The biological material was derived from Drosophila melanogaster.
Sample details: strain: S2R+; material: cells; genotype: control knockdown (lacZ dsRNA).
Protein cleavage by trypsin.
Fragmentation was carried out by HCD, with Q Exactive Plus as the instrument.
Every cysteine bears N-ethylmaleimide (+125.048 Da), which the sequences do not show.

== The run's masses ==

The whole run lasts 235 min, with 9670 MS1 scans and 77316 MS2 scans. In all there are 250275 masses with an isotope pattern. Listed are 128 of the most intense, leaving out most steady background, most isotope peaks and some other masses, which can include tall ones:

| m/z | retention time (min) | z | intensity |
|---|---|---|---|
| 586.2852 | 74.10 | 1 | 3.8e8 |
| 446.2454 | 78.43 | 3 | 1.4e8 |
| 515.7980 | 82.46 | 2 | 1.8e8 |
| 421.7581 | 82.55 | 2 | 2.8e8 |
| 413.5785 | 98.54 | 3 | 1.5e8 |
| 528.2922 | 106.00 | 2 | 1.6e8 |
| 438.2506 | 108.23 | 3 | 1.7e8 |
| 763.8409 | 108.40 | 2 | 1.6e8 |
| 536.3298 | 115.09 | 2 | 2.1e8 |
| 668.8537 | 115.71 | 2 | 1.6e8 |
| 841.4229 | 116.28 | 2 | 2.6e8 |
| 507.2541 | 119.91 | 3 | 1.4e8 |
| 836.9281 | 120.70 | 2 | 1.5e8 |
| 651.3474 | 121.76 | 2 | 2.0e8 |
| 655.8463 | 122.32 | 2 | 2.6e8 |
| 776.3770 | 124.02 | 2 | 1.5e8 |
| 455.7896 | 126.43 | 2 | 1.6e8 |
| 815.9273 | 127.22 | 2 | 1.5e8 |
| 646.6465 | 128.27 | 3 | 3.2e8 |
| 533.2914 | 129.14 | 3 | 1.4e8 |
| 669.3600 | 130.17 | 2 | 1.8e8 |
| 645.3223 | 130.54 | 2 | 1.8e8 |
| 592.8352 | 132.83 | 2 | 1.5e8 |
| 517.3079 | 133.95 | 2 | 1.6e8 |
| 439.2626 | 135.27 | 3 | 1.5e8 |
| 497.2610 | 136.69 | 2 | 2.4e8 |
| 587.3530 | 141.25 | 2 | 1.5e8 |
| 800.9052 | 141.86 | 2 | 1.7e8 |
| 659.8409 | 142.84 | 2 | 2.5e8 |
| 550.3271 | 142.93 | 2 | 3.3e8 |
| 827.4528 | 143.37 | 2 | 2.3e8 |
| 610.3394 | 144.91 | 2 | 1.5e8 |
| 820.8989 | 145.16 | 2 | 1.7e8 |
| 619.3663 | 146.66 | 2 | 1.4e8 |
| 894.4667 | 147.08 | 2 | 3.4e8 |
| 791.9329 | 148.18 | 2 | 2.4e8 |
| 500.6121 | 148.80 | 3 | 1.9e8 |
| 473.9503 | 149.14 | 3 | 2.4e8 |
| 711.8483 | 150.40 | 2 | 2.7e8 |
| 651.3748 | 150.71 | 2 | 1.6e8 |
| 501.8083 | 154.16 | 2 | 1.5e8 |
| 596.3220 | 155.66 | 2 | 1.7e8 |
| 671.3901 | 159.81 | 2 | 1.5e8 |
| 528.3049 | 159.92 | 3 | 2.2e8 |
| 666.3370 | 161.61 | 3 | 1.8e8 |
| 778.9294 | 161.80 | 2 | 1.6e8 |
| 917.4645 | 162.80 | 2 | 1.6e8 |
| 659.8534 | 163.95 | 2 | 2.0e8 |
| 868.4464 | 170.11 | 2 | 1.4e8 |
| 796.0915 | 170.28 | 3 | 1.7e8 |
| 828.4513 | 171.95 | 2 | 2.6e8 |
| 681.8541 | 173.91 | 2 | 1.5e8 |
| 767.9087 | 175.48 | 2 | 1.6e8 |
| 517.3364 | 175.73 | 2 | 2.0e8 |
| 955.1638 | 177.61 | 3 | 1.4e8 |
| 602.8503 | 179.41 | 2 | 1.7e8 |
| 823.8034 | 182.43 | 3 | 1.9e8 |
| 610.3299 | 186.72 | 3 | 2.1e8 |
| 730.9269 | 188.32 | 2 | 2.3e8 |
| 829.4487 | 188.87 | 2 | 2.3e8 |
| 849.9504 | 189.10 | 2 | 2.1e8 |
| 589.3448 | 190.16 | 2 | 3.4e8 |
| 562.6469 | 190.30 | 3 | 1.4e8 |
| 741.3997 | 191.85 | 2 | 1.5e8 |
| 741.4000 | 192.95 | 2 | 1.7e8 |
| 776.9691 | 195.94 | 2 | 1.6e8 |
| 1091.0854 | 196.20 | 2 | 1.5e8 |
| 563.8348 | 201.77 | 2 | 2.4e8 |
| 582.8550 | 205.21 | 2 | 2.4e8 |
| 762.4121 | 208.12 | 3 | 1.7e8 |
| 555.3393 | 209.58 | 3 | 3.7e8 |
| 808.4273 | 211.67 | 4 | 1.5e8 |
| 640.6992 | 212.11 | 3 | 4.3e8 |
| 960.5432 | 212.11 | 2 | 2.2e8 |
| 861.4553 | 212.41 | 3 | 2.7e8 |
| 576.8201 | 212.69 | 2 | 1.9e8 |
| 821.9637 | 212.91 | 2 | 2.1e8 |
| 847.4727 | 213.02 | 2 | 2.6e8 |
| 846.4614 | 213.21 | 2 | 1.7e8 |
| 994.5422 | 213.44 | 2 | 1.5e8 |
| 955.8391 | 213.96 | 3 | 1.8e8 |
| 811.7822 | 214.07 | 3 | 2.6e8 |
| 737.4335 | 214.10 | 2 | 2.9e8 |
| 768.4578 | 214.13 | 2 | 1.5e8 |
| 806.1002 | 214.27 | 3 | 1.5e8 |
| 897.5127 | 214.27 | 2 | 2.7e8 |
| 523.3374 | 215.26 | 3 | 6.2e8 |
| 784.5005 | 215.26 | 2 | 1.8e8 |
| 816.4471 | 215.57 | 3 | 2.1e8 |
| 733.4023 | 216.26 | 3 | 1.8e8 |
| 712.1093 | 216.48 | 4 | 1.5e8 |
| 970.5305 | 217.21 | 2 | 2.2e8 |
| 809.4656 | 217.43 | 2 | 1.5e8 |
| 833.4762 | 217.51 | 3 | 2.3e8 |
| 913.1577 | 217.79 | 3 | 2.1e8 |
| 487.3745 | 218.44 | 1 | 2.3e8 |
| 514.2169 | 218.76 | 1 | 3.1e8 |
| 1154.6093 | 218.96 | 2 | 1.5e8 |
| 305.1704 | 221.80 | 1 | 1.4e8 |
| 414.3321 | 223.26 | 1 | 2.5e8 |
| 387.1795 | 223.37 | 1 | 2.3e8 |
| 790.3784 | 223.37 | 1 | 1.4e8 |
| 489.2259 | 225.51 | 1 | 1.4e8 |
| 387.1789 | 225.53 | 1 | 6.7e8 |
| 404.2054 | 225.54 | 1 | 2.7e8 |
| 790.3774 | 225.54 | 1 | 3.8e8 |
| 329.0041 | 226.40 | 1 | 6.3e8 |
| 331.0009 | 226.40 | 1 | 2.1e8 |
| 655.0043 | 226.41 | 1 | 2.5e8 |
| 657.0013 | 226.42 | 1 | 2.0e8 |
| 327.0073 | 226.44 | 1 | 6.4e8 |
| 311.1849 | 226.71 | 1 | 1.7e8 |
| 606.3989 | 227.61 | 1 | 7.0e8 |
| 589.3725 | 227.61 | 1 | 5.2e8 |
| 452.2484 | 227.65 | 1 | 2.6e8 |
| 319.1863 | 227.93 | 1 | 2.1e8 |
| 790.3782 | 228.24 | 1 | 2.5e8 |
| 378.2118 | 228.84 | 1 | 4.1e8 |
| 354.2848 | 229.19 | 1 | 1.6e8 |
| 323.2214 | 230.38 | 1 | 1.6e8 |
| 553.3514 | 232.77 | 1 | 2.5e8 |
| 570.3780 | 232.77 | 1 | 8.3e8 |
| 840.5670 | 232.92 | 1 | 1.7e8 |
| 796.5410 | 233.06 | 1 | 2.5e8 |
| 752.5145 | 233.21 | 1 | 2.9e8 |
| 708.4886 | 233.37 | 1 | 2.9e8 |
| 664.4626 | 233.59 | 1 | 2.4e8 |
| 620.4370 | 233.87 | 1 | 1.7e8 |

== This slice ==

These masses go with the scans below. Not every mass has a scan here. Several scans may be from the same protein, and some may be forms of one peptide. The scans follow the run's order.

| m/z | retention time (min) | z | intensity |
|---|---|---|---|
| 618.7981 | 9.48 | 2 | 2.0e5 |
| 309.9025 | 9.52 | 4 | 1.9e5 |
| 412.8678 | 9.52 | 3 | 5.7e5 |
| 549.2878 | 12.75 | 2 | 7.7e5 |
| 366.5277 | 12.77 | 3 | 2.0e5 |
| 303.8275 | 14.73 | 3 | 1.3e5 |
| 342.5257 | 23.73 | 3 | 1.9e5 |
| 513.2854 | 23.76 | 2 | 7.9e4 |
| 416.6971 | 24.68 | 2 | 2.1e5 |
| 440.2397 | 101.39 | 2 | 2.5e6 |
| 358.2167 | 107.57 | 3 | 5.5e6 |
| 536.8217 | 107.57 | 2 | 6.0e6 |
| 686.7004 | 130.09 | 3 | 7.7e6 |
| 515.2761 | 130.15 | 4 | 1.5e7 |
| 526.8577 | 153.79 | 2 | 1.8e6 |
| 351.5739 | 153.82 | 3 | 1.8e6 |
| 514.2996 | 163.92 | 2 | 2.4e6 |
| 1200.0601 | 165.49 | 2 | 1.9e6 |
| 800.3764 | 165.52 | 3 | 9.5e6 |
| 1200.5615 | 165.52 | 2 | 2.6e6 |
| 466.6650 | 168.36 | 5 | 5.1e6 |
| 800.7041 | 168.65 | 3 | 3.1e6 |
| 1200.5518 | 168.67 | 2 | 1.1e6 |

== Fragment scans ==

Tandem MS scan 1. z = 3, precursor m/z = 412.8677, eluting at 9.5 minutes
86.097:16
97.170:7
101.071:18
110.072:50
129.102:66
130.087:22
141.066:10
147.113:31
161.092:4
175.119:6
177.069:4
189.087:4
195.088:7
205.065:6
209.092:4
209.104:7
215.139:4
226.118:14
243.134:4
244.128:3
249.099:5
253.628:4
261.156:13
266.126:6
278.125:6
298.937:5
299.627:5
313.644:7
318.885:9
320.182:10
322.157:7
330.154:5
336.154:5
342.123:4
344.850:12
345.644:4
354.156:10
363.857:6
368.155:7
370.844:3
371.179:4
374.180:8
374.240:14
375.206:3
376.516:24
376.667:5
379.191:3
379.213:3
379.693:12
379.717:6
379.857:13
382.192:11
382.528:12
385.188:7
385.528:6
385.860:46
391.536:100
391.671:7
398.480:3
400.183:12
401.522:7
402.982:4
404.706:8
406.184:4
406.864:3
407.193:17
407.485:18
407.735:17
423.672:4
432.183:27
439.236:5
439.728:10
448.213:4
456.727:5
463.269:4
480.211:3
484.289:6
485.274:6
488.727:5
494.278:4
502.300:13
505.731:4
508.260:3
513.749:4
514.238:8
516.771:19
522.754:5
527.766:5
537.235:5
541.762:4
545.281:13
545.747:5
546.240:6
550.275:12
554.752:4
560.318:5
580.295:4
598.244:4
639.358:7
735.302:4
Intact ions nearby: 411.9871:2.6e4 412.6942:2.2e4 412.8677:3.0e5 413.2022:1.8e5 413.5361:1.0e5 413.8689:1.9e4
Annotated peaks: {"y1": 147.113, "y2": 261.156, "y3": 374.240, "y4": 502.300, "y5": 639.358, "y5^2": 320.182, "y8^2": 516.771, "y8^3": 344.850, "y9^2": 545.281, "y9^3": 363.857, "b2": 205.065, "b3": 342.123, "b5": 598.244, "b5^2": 299.627, "b6": 735.302, "b6^2": 368.155, "b7^2": 432.183, "b8^2": 488.727, "b9^2": 545.747, "y1-H2O": 129.102, "y1-NH3": 130.087, "y2-NH3": 244.128, "y4-H2O": 484.289, "y4-NH3": 485.274, "y7-NH3^2": 439.728, "y8-NH3^2": 508.260, "b2-CH4SO": 141.066, "b3-CH4SO": 278.125, "b4-CH4SO": 406.184, "b7-NH3^2": 423.672, "b8-NH3^2": 480.211, "b9-NH3^2": 537.235, "a2": 177.069, "p-CH4SO^3": 391.536, "p-H2O^3": 406.864, "p-NH3^3": 407.193, "imm(L/I)": 86.097, "imm(Q)": 101.071, "imm(H)": 110.072}
Peptide call: M(ox)GHQQHQLNK
Probability correct: 99%
Runners-up: nothing close
Protein: LP05054p (Dmel\CG3702, Q9VQX6)

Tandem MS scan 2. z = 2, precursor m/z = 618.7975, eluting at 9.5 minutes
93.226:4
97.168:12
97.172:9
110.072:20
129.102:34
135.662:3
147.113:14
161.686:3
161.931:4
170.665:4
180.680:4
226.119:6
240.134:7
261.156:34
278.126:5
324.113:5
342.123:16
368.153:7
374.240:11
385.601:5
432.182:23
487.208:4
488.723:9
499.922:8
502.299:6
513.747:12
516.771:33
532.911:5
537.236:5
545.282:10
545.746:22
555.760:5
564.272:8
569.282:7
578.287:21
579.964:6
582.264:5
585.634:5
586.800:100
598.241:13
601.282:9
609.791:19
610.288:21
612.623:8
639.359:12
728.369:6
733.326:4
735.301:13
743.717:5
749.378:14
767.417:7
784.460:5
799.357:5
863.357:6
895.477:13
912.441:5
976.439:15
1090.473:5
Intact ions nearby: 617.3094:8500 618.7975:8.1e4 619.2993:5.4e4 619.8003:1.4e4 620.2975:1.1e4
Same neutral mass as scan 1, in a different charge state and at about the same time. Recurring here: scan 1's b9^2, y1, y2, y3, y4, y5, y8^2 and y9^2.
Annotated peaks: {"y1": 147.113, "y2": 261.156, "y3": 374.240, "y4": 502.299, "y5": 639.359, "y6": 767.417, "y7": 895.477, "y8^2": 516.771, "y9^2": 545.282, "b3": 342.123, "b5": 598.241, "b6": 735.301, "b6^2": 368.153, "b7": 863.357, "b7^2": 432.182, "b8": 976.439, "b8^2": 488.723, "b9^2": 545.746, "y1-H2O": 129.102, "b3-CH4SO": 278.126, "b3-H2O": 324.113, "b7-CH4SO": 799.357, "b8-CH4SO": 912.441, "b9-NH3^2": 537.236, "p-CH4SO^2": 586.800, "p-H2O^2": 609.791, "p-NH3^2": 610.288, "imm(H)": 110.072}
Peptide call: M(ox)GHQQHQLNK
Probability correct: 99%
Runners-up: nothing close
Protein: LP05054p (Dmel\CG3702, Q9VQX6)

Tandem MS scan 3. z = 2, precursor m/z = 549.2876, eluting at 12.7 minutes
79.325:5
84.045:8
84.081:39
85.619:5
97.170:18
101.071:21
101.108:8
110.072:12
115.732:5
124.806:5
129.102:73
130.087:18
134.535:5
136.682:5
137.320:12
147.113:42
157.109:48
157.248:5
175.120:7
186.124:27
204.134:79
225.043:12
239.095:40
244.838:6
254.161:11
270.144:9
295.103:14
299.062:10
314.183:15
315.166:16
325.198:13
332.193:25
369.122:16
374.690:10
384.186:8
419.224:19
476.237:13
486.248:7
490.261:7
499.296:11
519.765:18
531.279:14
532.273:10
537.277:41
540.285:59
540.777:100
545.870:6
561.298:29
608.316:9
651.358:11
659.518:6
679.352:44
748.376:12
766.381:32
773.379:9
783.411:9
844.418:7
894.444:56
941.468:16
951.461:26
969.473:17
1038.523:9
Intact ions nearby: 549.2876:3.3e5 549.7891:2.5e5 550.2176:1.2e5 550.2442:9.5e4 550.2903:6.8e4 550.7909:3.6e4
Annotated peaks: {"y1": 147.113, "y2": 204.134, "y3": 332.193, "y4": 419.224, "y5": 490.261, "y6": 561.298, "y8": 773.379, "y9": 844.418, "y10": 941.468, "b2": 254.161, "b3": 325.198, "b5": 537.277, "b6": 608.316, "b7": 679.352, "b8": 766.381, "b9": 894.444, "b10": 951.461, "b10^2": 476.237, "y1-H2O": 129.102, "y1-NH3": 130.087, "y2-H2O": 186.124, "y3-H2O": 314.183, "y3-NH3": 315.166, "b8-H2O": 748.376, "b8-H2O^2": 374.690, "a7": 651.358, "p-H2O^2": 540.285, "p-NH3^2": 540.777, "imm(Q-NH3)": 84.045, "imm(K-NH3)": 84.081, "imm(Q)": 101.071, "imm(K)": 101.108}
Peptide call: RPAPDAASQGK
Probability correct: 99%
Runners-up: nothing close
Protein: LP05054p (Dmel\CG3702, Q9VQX6)

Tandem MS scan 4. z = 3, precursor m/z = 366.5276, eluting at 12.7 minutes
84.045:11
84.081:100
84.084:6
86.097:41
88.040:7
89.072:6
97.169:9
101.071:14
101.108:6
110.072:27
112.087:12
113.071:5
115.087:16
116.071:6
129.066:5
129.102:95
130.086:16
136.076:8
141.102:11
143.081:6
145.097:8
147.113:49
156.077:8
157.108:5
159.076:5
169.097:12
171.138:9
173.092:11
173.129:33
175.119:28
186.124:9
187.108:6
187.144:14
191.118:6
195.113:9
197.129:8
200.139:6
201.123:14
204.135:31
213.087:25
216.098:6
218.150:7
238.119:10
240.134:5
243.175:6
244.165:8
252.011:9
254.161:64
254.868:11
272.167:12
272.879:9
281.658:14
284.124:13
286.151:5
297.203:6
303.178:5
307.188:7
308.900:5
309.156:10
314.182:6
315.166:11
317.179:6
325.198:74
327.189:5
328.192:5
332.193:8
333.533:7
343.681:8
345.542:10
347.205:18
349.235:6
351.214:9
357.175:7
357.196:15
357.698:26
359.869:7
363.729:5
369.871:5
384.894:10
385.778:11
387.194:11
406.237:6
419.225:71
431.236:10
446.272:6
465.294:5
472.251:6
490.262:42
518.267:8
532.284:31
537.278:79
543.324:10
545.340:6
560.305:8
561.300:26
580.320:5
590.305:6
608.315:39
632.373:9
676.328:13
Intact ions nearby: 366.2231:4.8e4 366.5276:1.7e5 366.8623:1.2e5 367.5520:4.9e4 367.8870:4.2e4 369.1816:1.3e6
Same neutral mass as scan 3, at another charge and at about the same time. Recurring here: scan 3's b5, b6, y1, y2, y3, y4, y5 and y6.
Annotated peaks: {"y1": 147.113, "y2": 204.135, "y3": 332.193, "y4": 419.225, "y5": 490.262, "y6": 561.300, "y7": 676.328, "y8^2": 387.194, "b2": 254.161, "b3": 325.198, "b5": 537.278, "b6": 608.315, "y1-H2O": 129.102, "y1-NH3": 130.086, "y2-H2O": 186.124, "y2-NH3": 187.108, "y3-H2O": 314.182, "y3-NH3": 315.166, "y5-H2O": 472.251, "b3-H2O": 307.188, "b6-H2O": 590.305, "a3": 297.203, "a6": 580.320, "internal APD": 284.124, "imm(Q-NH3)": 84.045, "imm(K-NH3)": 84.081, "imm(D)": 88.040, "imm(Q)": 101.071, "imm(K)": 101.108, "imm(R-NH3)": 112.087}
Peptide call: RPAPDAASQGK
Probability correct: 99%
Runners-up: nothing close
Protein: LP05054p (Dmel\CG3702, Q9VQX6)

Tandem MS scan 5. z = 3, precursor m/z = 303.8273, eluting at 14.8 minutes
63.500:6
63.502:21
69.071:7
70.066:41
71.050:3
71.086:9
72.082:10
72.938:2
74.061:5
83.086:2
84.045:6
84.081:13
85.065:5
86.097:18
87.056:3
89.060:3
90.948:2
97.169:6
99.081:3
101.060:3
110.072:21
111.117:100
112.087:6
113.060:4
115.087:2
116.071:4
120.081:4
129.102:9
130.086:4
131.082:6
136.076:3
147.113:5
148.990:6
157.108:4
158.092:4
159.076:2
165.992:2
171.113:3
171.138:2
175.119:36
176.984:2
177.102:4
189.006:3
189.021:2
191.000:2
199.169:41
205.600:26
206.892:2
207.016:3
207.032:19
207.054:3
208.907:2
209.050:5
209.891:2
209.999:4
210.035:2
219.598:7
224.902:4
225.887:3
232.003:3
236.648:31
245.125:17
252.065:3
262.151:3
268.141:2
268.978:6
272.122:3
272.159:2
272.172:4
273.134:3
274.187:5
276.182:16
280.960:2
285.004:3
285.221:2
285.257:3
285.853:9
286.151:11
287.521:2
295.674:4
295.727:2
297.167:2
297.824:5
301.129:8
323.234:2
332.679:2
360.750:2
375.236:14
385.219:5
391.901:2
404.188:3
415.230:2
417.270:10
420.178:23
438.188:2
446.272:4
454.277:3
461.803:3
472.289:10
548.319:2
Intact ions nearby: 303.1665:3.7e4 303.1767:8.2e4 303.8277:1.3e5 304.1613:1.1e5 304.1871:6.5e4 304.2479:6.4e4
Annotated peaks: {"y1": 175.119, "y2": 274.187, "y3": 375.236, "y4": 472.289, "y4^2": 236.648, "b2": 301.129, "b3": 438.188, "b3^2": 219.598, "y1-H2O": 157.108, "y1-NH3": 158.092, "y4-H2O": 454.277, "b3-H2O": 420.178, "a2": 273.134, "p-H2O^3": 297.824, "imm(P)": 70.066, "imm(V)": 72.082, "imm(T)": 74.061, "imm(H)": 110.072, "imm(R-NH3)": 112.087, "imm(Y)": 136.076}
Peptide call: HYHPTVR
Probability correct: 98%
Runners-up: nothing close
Protein: Nucleolar complex protein 3 (Noc3, Q9VI82)

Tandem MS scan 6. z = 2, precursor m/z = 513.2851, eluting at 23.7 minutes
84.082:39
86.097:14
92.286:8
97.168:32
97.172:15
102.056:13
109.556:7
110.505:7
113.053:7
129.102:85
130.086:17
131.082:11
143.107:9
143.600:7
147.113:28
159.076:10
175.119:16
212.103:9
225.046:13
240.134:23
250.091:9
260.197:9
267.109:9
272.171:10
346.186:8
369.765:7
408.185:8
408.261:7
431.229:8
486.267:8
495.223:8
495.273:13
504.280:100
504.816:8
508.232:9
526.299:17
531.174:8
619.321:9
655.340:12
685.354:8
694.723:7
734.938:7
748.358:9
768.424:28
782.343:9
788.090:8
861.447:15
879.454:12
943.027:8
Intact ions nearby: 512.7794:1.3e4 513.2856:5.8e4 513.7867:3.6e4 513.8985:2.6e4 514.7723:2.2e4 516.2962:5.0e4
Annotated peaks: {"y1": 147.113, "y2": 260.197, "y4": 526.299, "y5": 655.340, "y6": 768.424, "b7": 879.454, "y1-H2O": 129.102, "y1-NH3": 130.086, "b2-H2O": 240.134, "b5-H2O": 619.321, "b6-H2O": 748.358, "b7-H2O": 861.447, "b7-H2O^2": 431.229, "a1": 102.056, "p-H2O^2": 504.280, "internal EH": 267.109, "imm(K-NH3)": 84.082, "imm(L/I)": 86.097}
Peptide call: EKLEHELK
Probability correct: 99%
Runners-up: nothing close
Protein: LP05054p (Dmel\CG3702, Q9VQX6)

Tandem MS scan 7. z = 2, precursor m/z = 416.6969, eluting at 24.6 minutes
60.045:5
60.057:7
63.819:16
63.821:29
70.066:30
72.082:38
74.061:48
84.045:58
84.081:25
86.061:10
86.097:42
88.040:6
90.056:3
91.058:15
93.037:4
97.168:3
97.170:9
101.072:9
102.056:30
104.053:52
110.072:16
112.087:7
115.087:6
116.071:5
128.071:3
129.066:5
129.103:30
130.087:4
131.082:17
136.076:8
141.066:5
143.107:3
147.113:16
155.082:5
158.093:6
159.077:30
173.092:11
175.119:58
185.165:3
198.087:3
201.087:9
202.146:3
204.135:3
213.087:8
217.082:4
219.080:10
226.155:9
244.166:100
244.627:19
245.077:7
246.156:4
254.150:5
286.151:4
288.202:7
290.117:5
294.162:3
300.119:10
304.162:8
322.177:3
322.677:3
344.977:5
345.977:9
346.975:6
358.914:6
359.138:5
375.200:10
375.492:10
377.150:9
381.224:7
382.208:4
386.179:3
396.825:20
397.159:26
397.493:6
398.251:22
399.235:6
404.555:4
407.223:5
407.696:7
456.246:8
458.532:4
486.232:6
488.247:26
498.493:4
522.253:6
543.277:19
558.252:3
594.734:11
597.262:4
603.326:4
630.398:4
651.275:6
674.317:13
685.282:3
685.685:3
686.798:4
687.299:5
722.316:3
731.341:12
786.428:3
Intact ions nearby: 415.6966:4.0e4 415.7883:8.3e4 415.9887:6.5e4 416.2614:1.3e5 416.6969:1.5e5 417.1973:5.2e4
Annotated peaks: {"y1": 147.113, "y2": 244.166, "y4": 456.246, "y5": 543.277, "y6": 674.317, "y7": 731.341, "b2": 159.077, "b3": 290.117, "b4": 377.150, "y1-H2O": 129.103, "y1-NH3": 130.087, "y2-H2O": 226.155, "b2-H2O": 141.066, "b4-H2O": 359.138, "a1": 74.061, "a2": 131.082, "p-H2O^2": 407.696, "internal SPD": 300.119, "imm(S)": 60.045, "imm(P)": 70.066, "imm(K-NH3)": 84.081, "imm(D)": 88.040, "imm(M)": 104.053}
Peptide call: TGMSPDPK
Probability correct: 99%
Runners-up: nothing close
Protein: LP05054p (Dmel\CG3702, Q9VQX6)

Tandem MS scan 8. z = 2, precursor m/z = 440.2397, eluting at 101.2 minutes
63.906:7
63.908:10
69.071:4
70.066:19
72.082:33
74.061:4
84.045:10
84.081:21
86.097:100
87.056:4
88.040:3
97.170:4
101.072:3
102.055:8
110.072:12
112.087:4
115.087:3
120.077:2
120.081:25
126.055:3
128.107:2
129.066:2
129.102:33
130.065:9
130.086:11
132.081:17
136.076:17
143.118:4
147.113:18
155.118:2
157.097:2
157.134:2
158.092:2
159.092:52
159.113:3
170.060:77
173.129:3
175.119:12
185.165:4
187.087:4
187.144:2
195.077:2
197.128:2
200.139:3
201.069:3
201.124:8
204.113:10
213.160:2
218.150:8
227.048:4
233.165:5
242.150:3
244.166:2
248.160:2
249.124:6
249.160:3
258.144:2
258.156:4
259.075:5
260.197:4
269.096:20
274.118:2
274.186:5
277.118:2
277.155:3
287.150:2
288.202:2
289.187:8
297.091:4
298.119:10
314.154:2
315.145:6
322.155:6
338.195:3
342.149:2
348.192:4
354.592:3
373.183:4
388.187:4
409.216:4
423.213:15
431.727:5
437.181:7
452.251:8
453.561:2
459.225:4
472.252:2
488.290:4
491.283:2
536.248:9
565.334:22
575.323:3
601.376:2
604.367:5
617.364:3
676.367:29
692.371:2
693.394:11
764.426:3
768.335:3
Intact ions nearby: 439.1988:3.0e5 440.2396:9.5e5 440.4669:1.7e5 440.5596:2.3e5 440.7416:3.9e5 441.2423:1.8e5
Annotated peaks: {"y1": 147.113, "y2": 218.150, "y3": 289.187, "y4": 452.251, "y5": 565.334, "y6": 693.394, "b2": 315.145, "y1-H2O": 129.102, "y1-NH3": 130.086, "y2-H2O": 200.139, "y2-NH3": 201.124, "y6-NH3": 676.367, "b2-NH3": 298.119, "a2": 287.150, "p-NH3^2": 431.727, "internal LYA": 348.192, "imm(Q-NH3)": 84.045, "imm(K-NH3)": 84.081, "imm(L/I)": 86.097, "imm(Q)": 101.072, "imm(Y)": 136.076, "imm(W)": 159.092}
Peptide call: WQLYAAK
Probability correct: 99%
Runners-up: nothing close
Protein: LP05054p (Dmel\CG3702, Q9VQX6)

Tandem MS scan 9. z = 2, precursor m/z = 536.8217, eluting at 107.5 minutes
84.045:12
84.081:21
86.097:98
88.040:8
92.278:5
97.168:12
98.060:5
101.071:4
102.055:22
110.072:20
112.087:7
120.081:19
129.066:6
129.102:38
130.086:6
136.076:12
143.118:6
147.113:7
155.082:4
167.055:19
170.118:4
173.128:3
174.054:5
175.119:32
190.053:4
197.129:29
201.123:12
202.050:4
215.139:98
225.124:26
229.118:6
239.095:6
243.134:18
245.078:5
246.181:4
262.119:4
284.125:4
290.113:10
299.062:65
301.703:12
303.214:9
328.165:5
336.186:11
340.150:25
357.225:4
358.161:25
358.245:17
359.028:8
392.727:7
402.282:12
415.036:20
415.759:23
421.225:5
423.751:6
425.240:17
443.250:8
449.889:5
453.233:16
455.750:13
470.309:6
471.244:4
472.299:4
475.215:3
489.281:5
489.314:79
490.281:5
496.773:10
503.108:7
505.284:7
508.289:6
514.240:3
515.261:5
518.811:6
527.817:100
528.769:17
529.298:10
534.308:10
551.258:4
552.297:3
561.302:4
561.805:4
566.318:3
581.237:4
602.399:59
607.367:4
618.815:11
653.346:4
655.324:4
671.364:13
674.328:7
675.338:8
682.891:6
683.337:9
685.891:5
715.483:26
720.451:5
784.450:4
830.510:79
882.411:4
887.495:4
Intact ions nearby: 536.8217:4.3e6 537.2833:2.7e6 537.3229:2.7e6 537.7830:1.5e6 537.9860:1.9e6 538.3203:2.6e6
Annotated peaks: {"y1": 175.119, "y2": 303.214, "y3": 402.282, "b2": 215.139, "b6": 671.364, "b2-H2O": 197.129, "b6-H2O": 653.346, "p-H2O^2": 527.817, "internal LDE-H2O": 340.150, "internal LDE": 358.161, "imm(E-H2O)": 84.045, "imm(K-NH3)": 84.081, "imm(L/I)": 86.097, "imm(D)": 88.040, "imm(E)": 102.055, "imm(R-NH3)": 112.087}
Peptide call: TLDEVLVKR
Probability correct: 40%
Runners-up: nothing close
Protein: Nucleolar complex protein 3 (Noc3, Q9VI82), if the peptide is right

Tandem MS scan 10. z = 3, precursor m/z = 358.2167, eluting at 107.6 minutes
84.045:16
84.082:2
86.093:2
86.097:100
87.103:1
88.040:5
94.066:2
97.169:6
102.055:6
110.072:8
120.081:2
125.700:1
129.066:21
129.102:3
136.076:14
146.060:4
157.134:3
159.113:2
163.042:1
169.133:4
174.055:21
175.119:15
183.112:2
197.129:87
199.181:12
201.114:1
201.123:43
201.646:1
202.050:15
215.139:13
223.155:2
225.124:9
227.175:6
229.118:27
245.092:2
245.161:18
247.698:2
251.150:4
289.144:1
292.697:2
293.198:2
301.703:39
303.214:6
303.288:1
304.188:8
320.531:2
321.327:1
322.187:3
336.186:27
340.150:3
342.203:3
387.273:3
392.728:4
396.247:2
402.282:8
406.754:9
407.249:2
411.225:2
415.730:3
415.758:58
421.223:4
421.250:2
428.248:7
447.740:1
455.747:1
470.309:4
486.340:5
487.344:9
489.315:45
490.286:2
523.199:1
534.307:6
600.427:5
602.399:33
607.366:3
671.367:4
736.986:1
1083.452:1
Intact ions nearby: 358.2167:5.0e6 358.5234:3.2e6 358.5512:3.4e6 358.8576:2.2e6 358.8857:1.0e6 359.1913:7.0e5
Annotated peaks: {"y1": 175.119, "y2": 303.214, "y3": 402.282, "y3^2": 201.646, "b2": 215.139, "b6": 671.367, "b2-H2O": 197.129, "internal EVL": 342.203, "imm(E-H2O)": 84.045, "imm(K-NH3)": 84.082, "imm(L/I)": 86.097, "imm(D)": 88.040, "imm(E)": 102.055}
Peptide call: TLDEVLVKR
Probability correct: 80%
Runners-up: nothing close
Protein: Nucleolar complex protein 3 (Noc3, Q9VI82), if the peptide is right

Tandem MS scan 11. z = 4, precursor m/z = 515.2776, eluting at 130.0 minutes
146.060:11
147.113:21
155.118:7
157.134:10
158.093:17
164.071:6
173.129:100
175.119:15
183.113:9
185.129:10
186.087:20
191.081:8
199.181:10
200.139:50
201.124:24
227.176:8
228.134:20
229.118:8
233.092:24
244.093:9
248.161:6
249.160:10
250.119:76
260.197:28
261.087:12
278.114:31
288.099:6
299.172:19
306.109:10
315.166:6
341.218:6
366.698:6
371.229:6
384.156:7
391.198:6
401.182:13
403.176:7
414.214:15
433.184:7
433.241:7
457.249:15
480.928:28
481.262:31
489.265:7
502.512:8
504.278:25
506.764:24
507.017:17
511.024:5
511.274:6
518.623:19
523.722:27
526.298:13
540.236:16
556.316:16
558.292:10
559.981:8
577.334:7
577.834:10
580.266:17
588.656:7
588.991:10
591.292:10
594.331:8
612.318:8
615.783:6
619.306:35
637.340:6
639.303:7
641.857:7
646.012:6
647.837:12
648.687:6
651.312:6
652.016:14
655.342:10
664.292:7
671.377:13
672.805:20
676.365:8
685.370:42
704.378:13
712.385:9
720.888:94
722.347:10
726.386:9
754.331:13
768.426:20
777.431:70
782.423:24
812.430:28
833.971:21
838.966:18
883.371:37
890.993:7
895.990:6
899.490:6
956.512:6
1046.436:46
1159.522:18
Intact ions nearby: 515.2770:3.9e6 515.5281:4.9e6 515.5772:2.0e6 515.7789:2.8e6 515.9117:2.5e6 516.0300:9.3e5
Against scan 6, the neutral mass is about 1032.53 Da heavier. The peaks in common include that scan's y1, y2, y4, y5 and y6.
Annotated peaks: {"y1": 147.113, "y2": 260.197, "y4": 526.298, "y5": 655.342, "y6": 768.426, "y9^2": 577.334, "y10^2": 641.857, "y11^2": 685.370, "y11^3": 457.249, "y12^2": 720.888, "y12^3": 480.928, "y13^2": 777.431, "y13^3": 518.623, "y14^2": 833.971, "y14^3": 556.316, "y15^2": 890.993, "y15^3": 594.331, "y16^3": 648.687, "b2": 278.114, "y3-H2O": 371.229, "y8-H2O^2": 504.278, "y11-H2O^2": 676.365, "b2-NH3": 261.087, "a2": 250.119, "p-NH3^4": 511.024, "internal NLL": 341.218, "internal YNL": 391.198, "y12^3 isotope": 481.262, "p-NH3^4 isotope": 511.274, "y9^2 isotope": 577.834}
Peptide call: NYNLLASEKEKLEHELK
Probability correct: 99%
Runners-up: nothing close
Protein: LP05054p (Dmel\CG3702, Q9VQX6)
Looks chimeric with: SLNALYEDVHCR [z=3] - y1 175.119, b2 201.124, b3 315.166, y2 403.176, y3 540.236, y4 639.303, y5 754.331, y6 883.371, y7 1046.436, y8 1159.522

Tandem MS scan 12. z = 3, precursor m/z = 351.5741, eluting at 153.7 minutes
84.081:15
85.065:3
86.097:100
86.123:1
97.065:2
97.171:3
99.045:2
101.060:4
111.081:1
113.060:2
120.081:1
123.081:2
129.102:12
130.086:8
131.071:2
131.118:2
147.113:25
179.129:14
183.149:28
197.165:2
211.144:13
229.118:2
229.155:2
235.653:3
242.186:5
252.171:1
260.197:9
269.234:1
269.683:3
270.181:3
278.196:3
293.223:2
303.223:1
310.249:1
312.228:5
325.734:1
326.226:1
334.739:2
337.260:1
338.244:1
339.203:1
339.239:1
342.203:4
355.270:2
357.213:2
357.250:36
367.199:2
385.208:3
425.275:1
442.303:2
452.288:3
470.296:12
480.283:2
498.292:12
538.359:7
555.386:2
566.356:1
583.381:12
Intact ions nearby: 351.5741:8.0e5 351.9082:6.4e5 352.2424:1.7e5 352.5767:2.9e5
Annotated peaks: {"y1": 147.113, "y2": 260.197, "y3": 357.250, "y3^2": 179.129, "b2": 242.186, "b3": 355.270, "b4": 470.296, "b4^2": 235.653, "b5": 583.381, "y1-H2O": 129.102, "y1-NH3": 130.086, "y3-H2O": 339.239, "b3-H2O": 337.260, "b3-NH3": 338.244, "b4-H2O": 452.288, "b5-NH3": 566.356, "a4": 442.303, "a5": 555.386, "internal LP-CO": 183.149, "internal LP": 211.144, "internal LD": 229.118, "internal LDL": 342.203, "internal KLD": 357.213, "imm(K-NH3)": 84.081, "imm(L/I)": 86.097}
Peptide call: IKLDLLPIK
Probability correct: 99%
Runners-up: nothing close
Protein: Nucleolar complex protein 3 (Noc3, Q9VI82)

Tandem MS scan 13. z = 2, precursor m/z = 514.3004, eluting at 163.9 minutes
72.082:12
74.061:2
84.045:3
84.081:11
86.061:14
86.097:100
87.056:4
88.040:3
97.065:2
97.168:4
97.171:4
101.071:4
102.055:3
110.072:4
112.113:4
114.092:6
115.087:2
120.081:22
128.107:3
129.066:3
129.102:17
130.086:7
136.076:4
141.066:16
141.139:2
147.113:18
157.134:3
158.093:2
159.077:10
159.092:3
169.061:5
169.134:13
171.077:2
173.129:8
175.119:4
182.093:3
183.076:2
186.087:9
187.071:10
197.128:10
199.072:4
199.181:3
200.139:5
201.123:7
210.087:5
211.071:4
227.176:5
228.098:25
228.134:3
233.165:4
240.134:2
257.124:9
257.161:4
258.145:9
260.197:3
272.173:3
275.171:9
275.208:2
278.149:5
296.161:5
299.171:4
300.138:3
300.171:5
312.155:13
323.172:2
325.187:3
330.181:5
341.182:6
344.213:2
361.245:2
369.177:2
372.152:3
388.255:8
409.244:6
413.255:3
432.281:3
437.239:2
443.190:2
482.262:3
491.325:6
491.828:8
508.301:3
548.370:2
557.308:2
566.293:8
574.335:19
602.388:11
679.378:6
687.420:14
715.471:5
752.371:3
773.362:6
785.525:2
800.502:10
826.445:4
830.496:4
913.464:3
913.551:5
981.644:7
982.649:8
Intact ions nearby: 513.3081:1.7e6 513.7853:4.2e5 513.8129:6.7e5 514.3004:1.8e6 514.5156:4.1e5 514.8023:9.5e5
Annotated peaks: {"y1": 147.113, "y2": 275.171, "y3": 388.255, "y4": 574.335, "y5": 687.420, "y5^2": 344.213, "y6": 800.502, "b2": 228.098, "b3": 341.182, "y1-H2O": 129.102, "y1-NH3": 130.086, "y2-H2O": 257.161, "y2-NH3": 258.145, "y4-NH3": 557.308, "b2-H2O": 210.087, "b2-NH3": 211.071, "b3-H2O": 323.172, "b4-NH3": 437.239, "a1": 86.061, "internal LLW": 413.255, "imm(Q-NH3)": 84.045, "imm(K-NH3)": 84.081, "imm(L/I)": 86.097, "imm(N)": 87.056, "imm(Q)": 101.071, "imm(W)": 159.092}
Peptide call: (ac)-ANLLWLQK
Probability correct: 75%
Runners-up: nothing close
Protein: LP05054p (Dmel\CG3702, Q9VQX6), if the peptide is right

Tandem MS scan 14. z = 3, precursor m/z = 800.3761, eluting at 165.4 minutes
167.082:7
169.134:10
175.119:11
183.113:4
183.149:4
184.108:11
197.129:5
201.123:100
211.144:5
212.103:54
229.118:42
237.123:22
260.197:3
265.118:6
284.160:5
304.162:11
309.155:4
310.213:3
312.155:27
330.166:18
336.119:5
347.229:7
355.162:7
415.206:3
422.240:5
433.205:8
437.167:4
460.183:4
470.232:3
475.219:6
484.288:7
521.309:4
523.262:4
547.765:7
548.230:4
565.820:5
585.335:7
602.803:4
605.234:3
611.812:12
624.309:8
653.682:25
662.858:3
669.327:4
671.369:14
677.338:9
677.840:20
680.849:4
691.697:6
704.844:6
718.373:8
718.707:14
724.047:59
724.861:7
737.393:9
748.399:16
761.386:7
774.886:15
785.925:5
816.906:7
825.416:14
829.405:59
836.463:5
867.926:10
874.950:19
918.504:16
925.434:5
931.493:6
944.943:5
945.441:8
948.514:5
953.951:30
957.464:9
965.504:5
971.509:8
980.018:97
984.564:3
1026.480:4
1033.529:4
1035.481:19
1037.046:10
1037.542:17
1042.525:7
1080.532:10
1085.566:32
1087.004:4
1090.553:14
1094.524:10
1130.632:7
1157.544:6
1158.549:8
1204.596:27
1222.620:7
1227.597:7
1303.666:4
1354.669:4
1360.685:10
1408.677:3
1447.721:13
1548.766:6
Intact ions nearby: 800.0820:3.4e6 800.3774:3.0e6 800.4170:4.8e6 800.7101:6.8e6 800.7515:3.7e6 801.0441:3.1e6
Annotated peaks: {"y2": 260.197, "y3": 347.229, "y4": 484.288, "y5": 585.335, "y6": 748.399, "y8": 918.504, "y9": 1033.529, "y10": 1090.553, "y11": 1204.596, "y11^2": 602.803, "y12": 1303.666, "y13": 1360.685, "y13^2": 680.849, "y14": 1447.721, "y15": 1548.766, "y15^2": 774.886, "y16^2": 867.926, "y17^2": 925.434, "y18^2": 953.951, "y19^2": 1035.481, "b2": 229.118, "b3": 330.166, "y7-H2O^2": 422.240, "y18-H2O^2": 944.943, "y18-NH3^2": 945.441, "y19-H2O^2": 1026.480, "b3-H2O": 312.155, "b4-H2O": 475.219, "a2": 201.123, "internal YGD": 336.119, "internal TYGD": 437.167, "internal GDWT": 460.183}
Peptide call: DLTYGDWTSGVNGDGIYTHSLK
Probability correct: 99%
Runners-up: nothing close
Protein: LP05054p (Dmel\CG3702, Q9VQX6)
Looks chimeric with: DLPNPLVQLADKHQPALDEER [z=3] - y1 175.119, y2 304.162, y3 433.205, y4 548.230, y7 829.405, y8 957.464, y9 1094.524, y10 1222.620, y12 1408.677

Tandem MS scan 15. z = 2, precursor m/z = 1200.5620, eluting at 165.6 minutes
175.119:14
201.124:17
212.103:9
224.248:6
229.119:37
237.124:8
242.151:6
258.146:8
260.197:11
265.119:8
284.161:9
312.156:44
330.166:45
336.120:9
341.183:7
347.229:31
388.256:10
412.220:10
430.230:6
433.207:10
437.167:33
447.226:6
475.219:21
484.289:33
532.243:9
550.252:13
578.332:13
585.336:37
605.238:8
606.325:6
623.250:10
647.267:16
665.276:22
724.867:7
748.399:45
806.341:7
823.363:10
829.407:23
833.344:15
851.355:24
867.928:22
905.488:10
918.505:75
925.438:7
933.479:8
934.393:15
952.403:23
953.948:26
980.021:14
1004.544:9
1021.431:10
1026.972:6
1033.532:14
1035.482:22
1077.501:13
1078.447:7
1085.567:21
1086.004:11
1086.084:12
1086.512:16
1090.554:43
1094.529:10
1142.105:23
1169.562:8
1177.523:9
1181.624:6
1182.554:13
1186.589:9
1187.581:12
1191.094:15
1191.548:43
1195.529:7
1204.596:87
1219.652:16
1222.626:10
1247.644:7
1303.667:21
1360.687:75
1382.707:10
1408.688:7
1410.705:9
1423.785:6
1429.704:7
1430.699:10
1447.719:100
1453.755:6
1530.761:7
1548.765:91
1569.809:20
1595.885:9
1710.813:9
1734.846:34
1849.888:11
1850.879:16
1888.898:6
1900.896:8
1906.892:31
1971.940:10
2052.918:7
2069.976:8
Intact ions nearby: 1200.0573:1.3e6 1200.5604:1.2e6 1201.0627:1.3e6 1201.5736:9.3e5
Annotated peaks: {"y2": 260.197, "y3": 347.229, "y4": 484.289, "y5": 585.336, "y6": 748.399, "y8": 918.505, "y9": 1033.532, "y10": 1090.554, "y11": 1204.596, "y12": 1303.667, "y13": 1360.687, "y14": 1447.719, "y15": 1548.765, "y16": 1734.846, "y16^2": 867.928, "y17": 1849.888, "y17^2": 925.438, "y18": 1906.892, "y18^2": 953.948, "y19": 2069.976, "y19^2": 1035.482, "y20^2": 1086.004, "b2": 229.119, "b3": 330.166, "b5": 550.252, "b6": 665.276, "b7": 851.355, "b8": 952.403, "b11": 1195.529, "y11-H2O": 1186.589, "y11-NH3": 1187.581, "y14-H2O": 1429.704, "y14-NH3": 1430.699, "y15-H2O": 1530.761, "y18-H2O": 1888.898, "y19-NH3^2": 1026.972, "y20-NH3^2": 1077.501, "b3-H2O": 312.156, "b4-H2O": 475.219, "b5-H2O": 532.243, "b6-H2O": 647.267, "b7-H2O": 833.344, "b8-H2O": 934.393, "b9-H2O": 1021.431, "b10-H2O": 1078.447, "b11-H2O": 1177.523, "a2": 201.124, "a7": 823.363, "p-NH3^2": 1191.548, "internal TY-CO": 237.124, "internal TY": 265.119, "internal YGD": 336.120, "internal TYGD": 437.167, "y20^2 isotope": 1086.512, "y17 isotope": 1850.879}
Peptide call: DLTYGDWTSGVNGDGIYTHSLK selected as M+1
Probability correct: 99%
Runners-up: nothing close
Protein: LP05054p (Dmel\CG3702, Q9VQX6)

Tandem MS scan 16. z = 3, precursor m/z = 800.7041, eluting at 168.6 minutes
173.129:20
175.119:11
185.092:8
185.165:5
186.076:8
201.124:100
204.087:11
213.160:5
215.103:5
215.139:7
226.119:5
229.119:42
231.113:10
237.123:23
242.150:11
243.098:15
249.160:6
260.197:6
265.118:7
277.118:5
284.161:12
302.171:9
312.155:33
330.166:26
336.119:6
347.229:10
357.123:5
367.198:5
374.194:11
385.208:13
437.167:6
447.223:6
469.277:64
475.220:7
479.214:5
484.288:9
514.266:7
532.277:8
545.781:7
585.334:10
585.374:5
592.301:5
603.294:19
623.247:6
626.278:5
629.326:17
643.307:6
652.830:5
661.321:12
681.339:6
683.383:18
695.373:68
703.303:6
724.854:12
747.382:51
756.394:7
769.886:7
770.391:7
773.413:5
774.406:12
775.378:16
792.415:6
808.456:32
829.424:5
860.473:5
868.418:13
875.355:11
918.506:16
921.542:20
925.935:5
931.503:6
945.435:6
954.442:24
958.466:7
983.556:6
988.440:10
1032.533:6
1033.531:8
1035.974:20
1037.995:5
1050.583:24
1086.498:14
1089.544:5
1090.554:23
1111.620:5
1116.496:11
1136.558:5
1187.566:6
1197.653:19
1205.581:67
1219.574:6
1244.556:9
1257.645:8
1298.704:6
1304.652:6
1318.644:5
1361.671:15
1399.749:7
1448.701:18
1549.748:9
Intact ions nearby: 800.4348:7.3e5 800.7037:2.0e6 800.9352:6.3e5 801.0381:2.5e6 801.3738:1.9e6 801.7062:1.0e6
Relative to scan 14, this peptide measures about 0.98 Da heavier. Recurring here: scan 14's b3, y2, y3, y4, y5, y8, y9 and y10. Shifted by that mass, divided by the ion's charge: that scan's y11 to 1205.581, y11^2 to 603.294, y12 to 1304.652, y13 to 1361.671, y13^2 to 681.339.
Annotated peaks: {"y2": 260.197, "y3": 347.229, "y4": 484.288, "y5": 585.334, "y8": 918.506, "y9": 1033.531, "y10": 1090.554, "y10^2": 545.781, "y11": 1205.581, "y11^2": 603.294, "y12": 1304.652, "y12^2": 652.830, "y13": 1361.671, "y13^2": 681.339, "y14": 1448.701, "y14^2": 724.854, "y15": 1549.748, "y15^2": 775.378, "y16^2": 868.418, "y17^2": 925.935, "y18^2": 954.442, "y19^2": 1035.974, "y20^2": 1086.498, "b2": 229.119, "b3": 330.166, "y11-H2O": 1187.566, "y18-H2O^2": 945.435, "b3-H2O": 312.155, "b4-H2O": 475.220, "a2": 201.124, "a3": 302.171, "internal VN(deam)": 215.103, "internal LT": 215.139, "internal TY-CO": 237.123, "internal TY": 265.118, "internal YGD": 336.119, "internal TYGD": 437.167}
Peptide call: DLTYGDWTSGVN(deam)GDGIYTHSLK
Probability correct: 99%
Runners-up: nothing close
Protein: LP05054p (Dmel\CG3702, Q9VQX6)

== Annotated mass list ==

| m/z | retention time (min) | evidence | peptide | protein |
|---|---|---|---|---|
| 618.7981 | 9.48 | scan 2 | M(ox)GHQQHQLNK | LP05054p (Q9VQX6) |
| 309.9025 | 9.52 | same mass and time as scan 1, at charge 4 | M(ox)GHQQHQLNK | LP05054p (Q9VQX6) |
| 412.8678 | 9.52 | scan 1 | M(ox)GHQQHQLNK | LP05054p (Q9VQX6) |
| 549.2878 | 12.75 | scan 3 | RPAPDAASQGK | LP05054p (Q9VQX6) |
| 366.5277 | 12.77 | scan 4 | RPAPDAASQGK | LP05054p (Q9VQX6) |
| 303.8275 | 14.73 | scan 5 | HYHPTVR | Noc3 |
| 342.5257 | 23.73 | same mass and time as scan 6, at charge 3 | EKLEHELK | LP05054p (Q9VQX6) |
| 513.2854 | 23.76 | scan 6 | EKLEHELK | LP05054p (Q9VQX6) |
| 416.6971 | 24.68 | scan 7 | TGMSPDPK | LP05054p (Q9VQX6) |
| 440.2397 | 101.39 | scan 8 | WQLYAAK | LP05054p (Q9VQX6) |
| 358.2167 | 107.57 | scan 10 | TLDEVLVKR (uncertain) | Noc3, if the peptide is right |
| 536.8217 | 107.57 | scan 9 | TLDEVLVKR (only a guess) | Noc3, if the peptide is right |
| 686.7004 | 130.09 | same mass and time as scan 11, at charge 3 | NYNLLASEKEKLEHELK | LP05054p (Q9VQX6) |
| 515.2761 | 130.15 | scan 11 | NYNLLASEKEKLEHELK | LP05054p (Q9VQX6) |
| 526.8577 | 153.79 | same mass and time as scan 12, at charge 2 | IKLDLLPIK | Noc3 |
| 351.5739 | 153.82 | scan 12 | IKLDLLPIK | Noc3 |
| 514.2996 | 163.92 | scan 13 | (ac)-ANLLWLQK (uncertain) | LP05054p (Q9VQX6), if the peptide is right |
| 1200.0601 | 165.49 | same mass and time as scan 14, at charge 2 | DLTYGDWTSGVNGDGIYTHSLK | LP05054p (Q9VQX6) |
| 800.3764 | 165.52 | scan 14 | DLTYGDWTSGVNGDGIYTHSLK | LP05054p (Q9VQX6) |
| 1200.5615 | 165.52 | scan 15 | DLTYGDWTSGVNGDGIYTHSLK selected as M+1 | LP05054p (Q9VQX6) |
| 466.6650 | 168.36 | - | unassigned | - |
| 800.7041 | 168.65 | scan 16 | DLTYGDWTSGVN(deam)GDGIYTHSLK | LP05054p (Q9VQX6) |
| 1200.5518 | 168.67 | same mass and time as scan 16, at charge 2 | DLTYGDWTSGVN(deam)GDGIYTHSLK | LP05054p (Q9VQX6) |

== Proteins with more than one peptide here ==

- Scans 1, 2, 3, 4, 6, 7, 8, 11, 14, 15 and 16: 7 peptides of LP05054p (Dmel\CG3702, Q9VQX6). These scans cover residues 70-80, 128-149, 171-178, 186-195, 204-220 and 309-315 of its 641 residues. Scan 13 may belong here too.
- Scans 5 and 12: 2 peptides of Nucleolar complex protein 3 (Noc3, Q9VI82). These scans cover residues 146-154 and 718-724 of its 822 residues. Scans 9 and 10 may belong here too.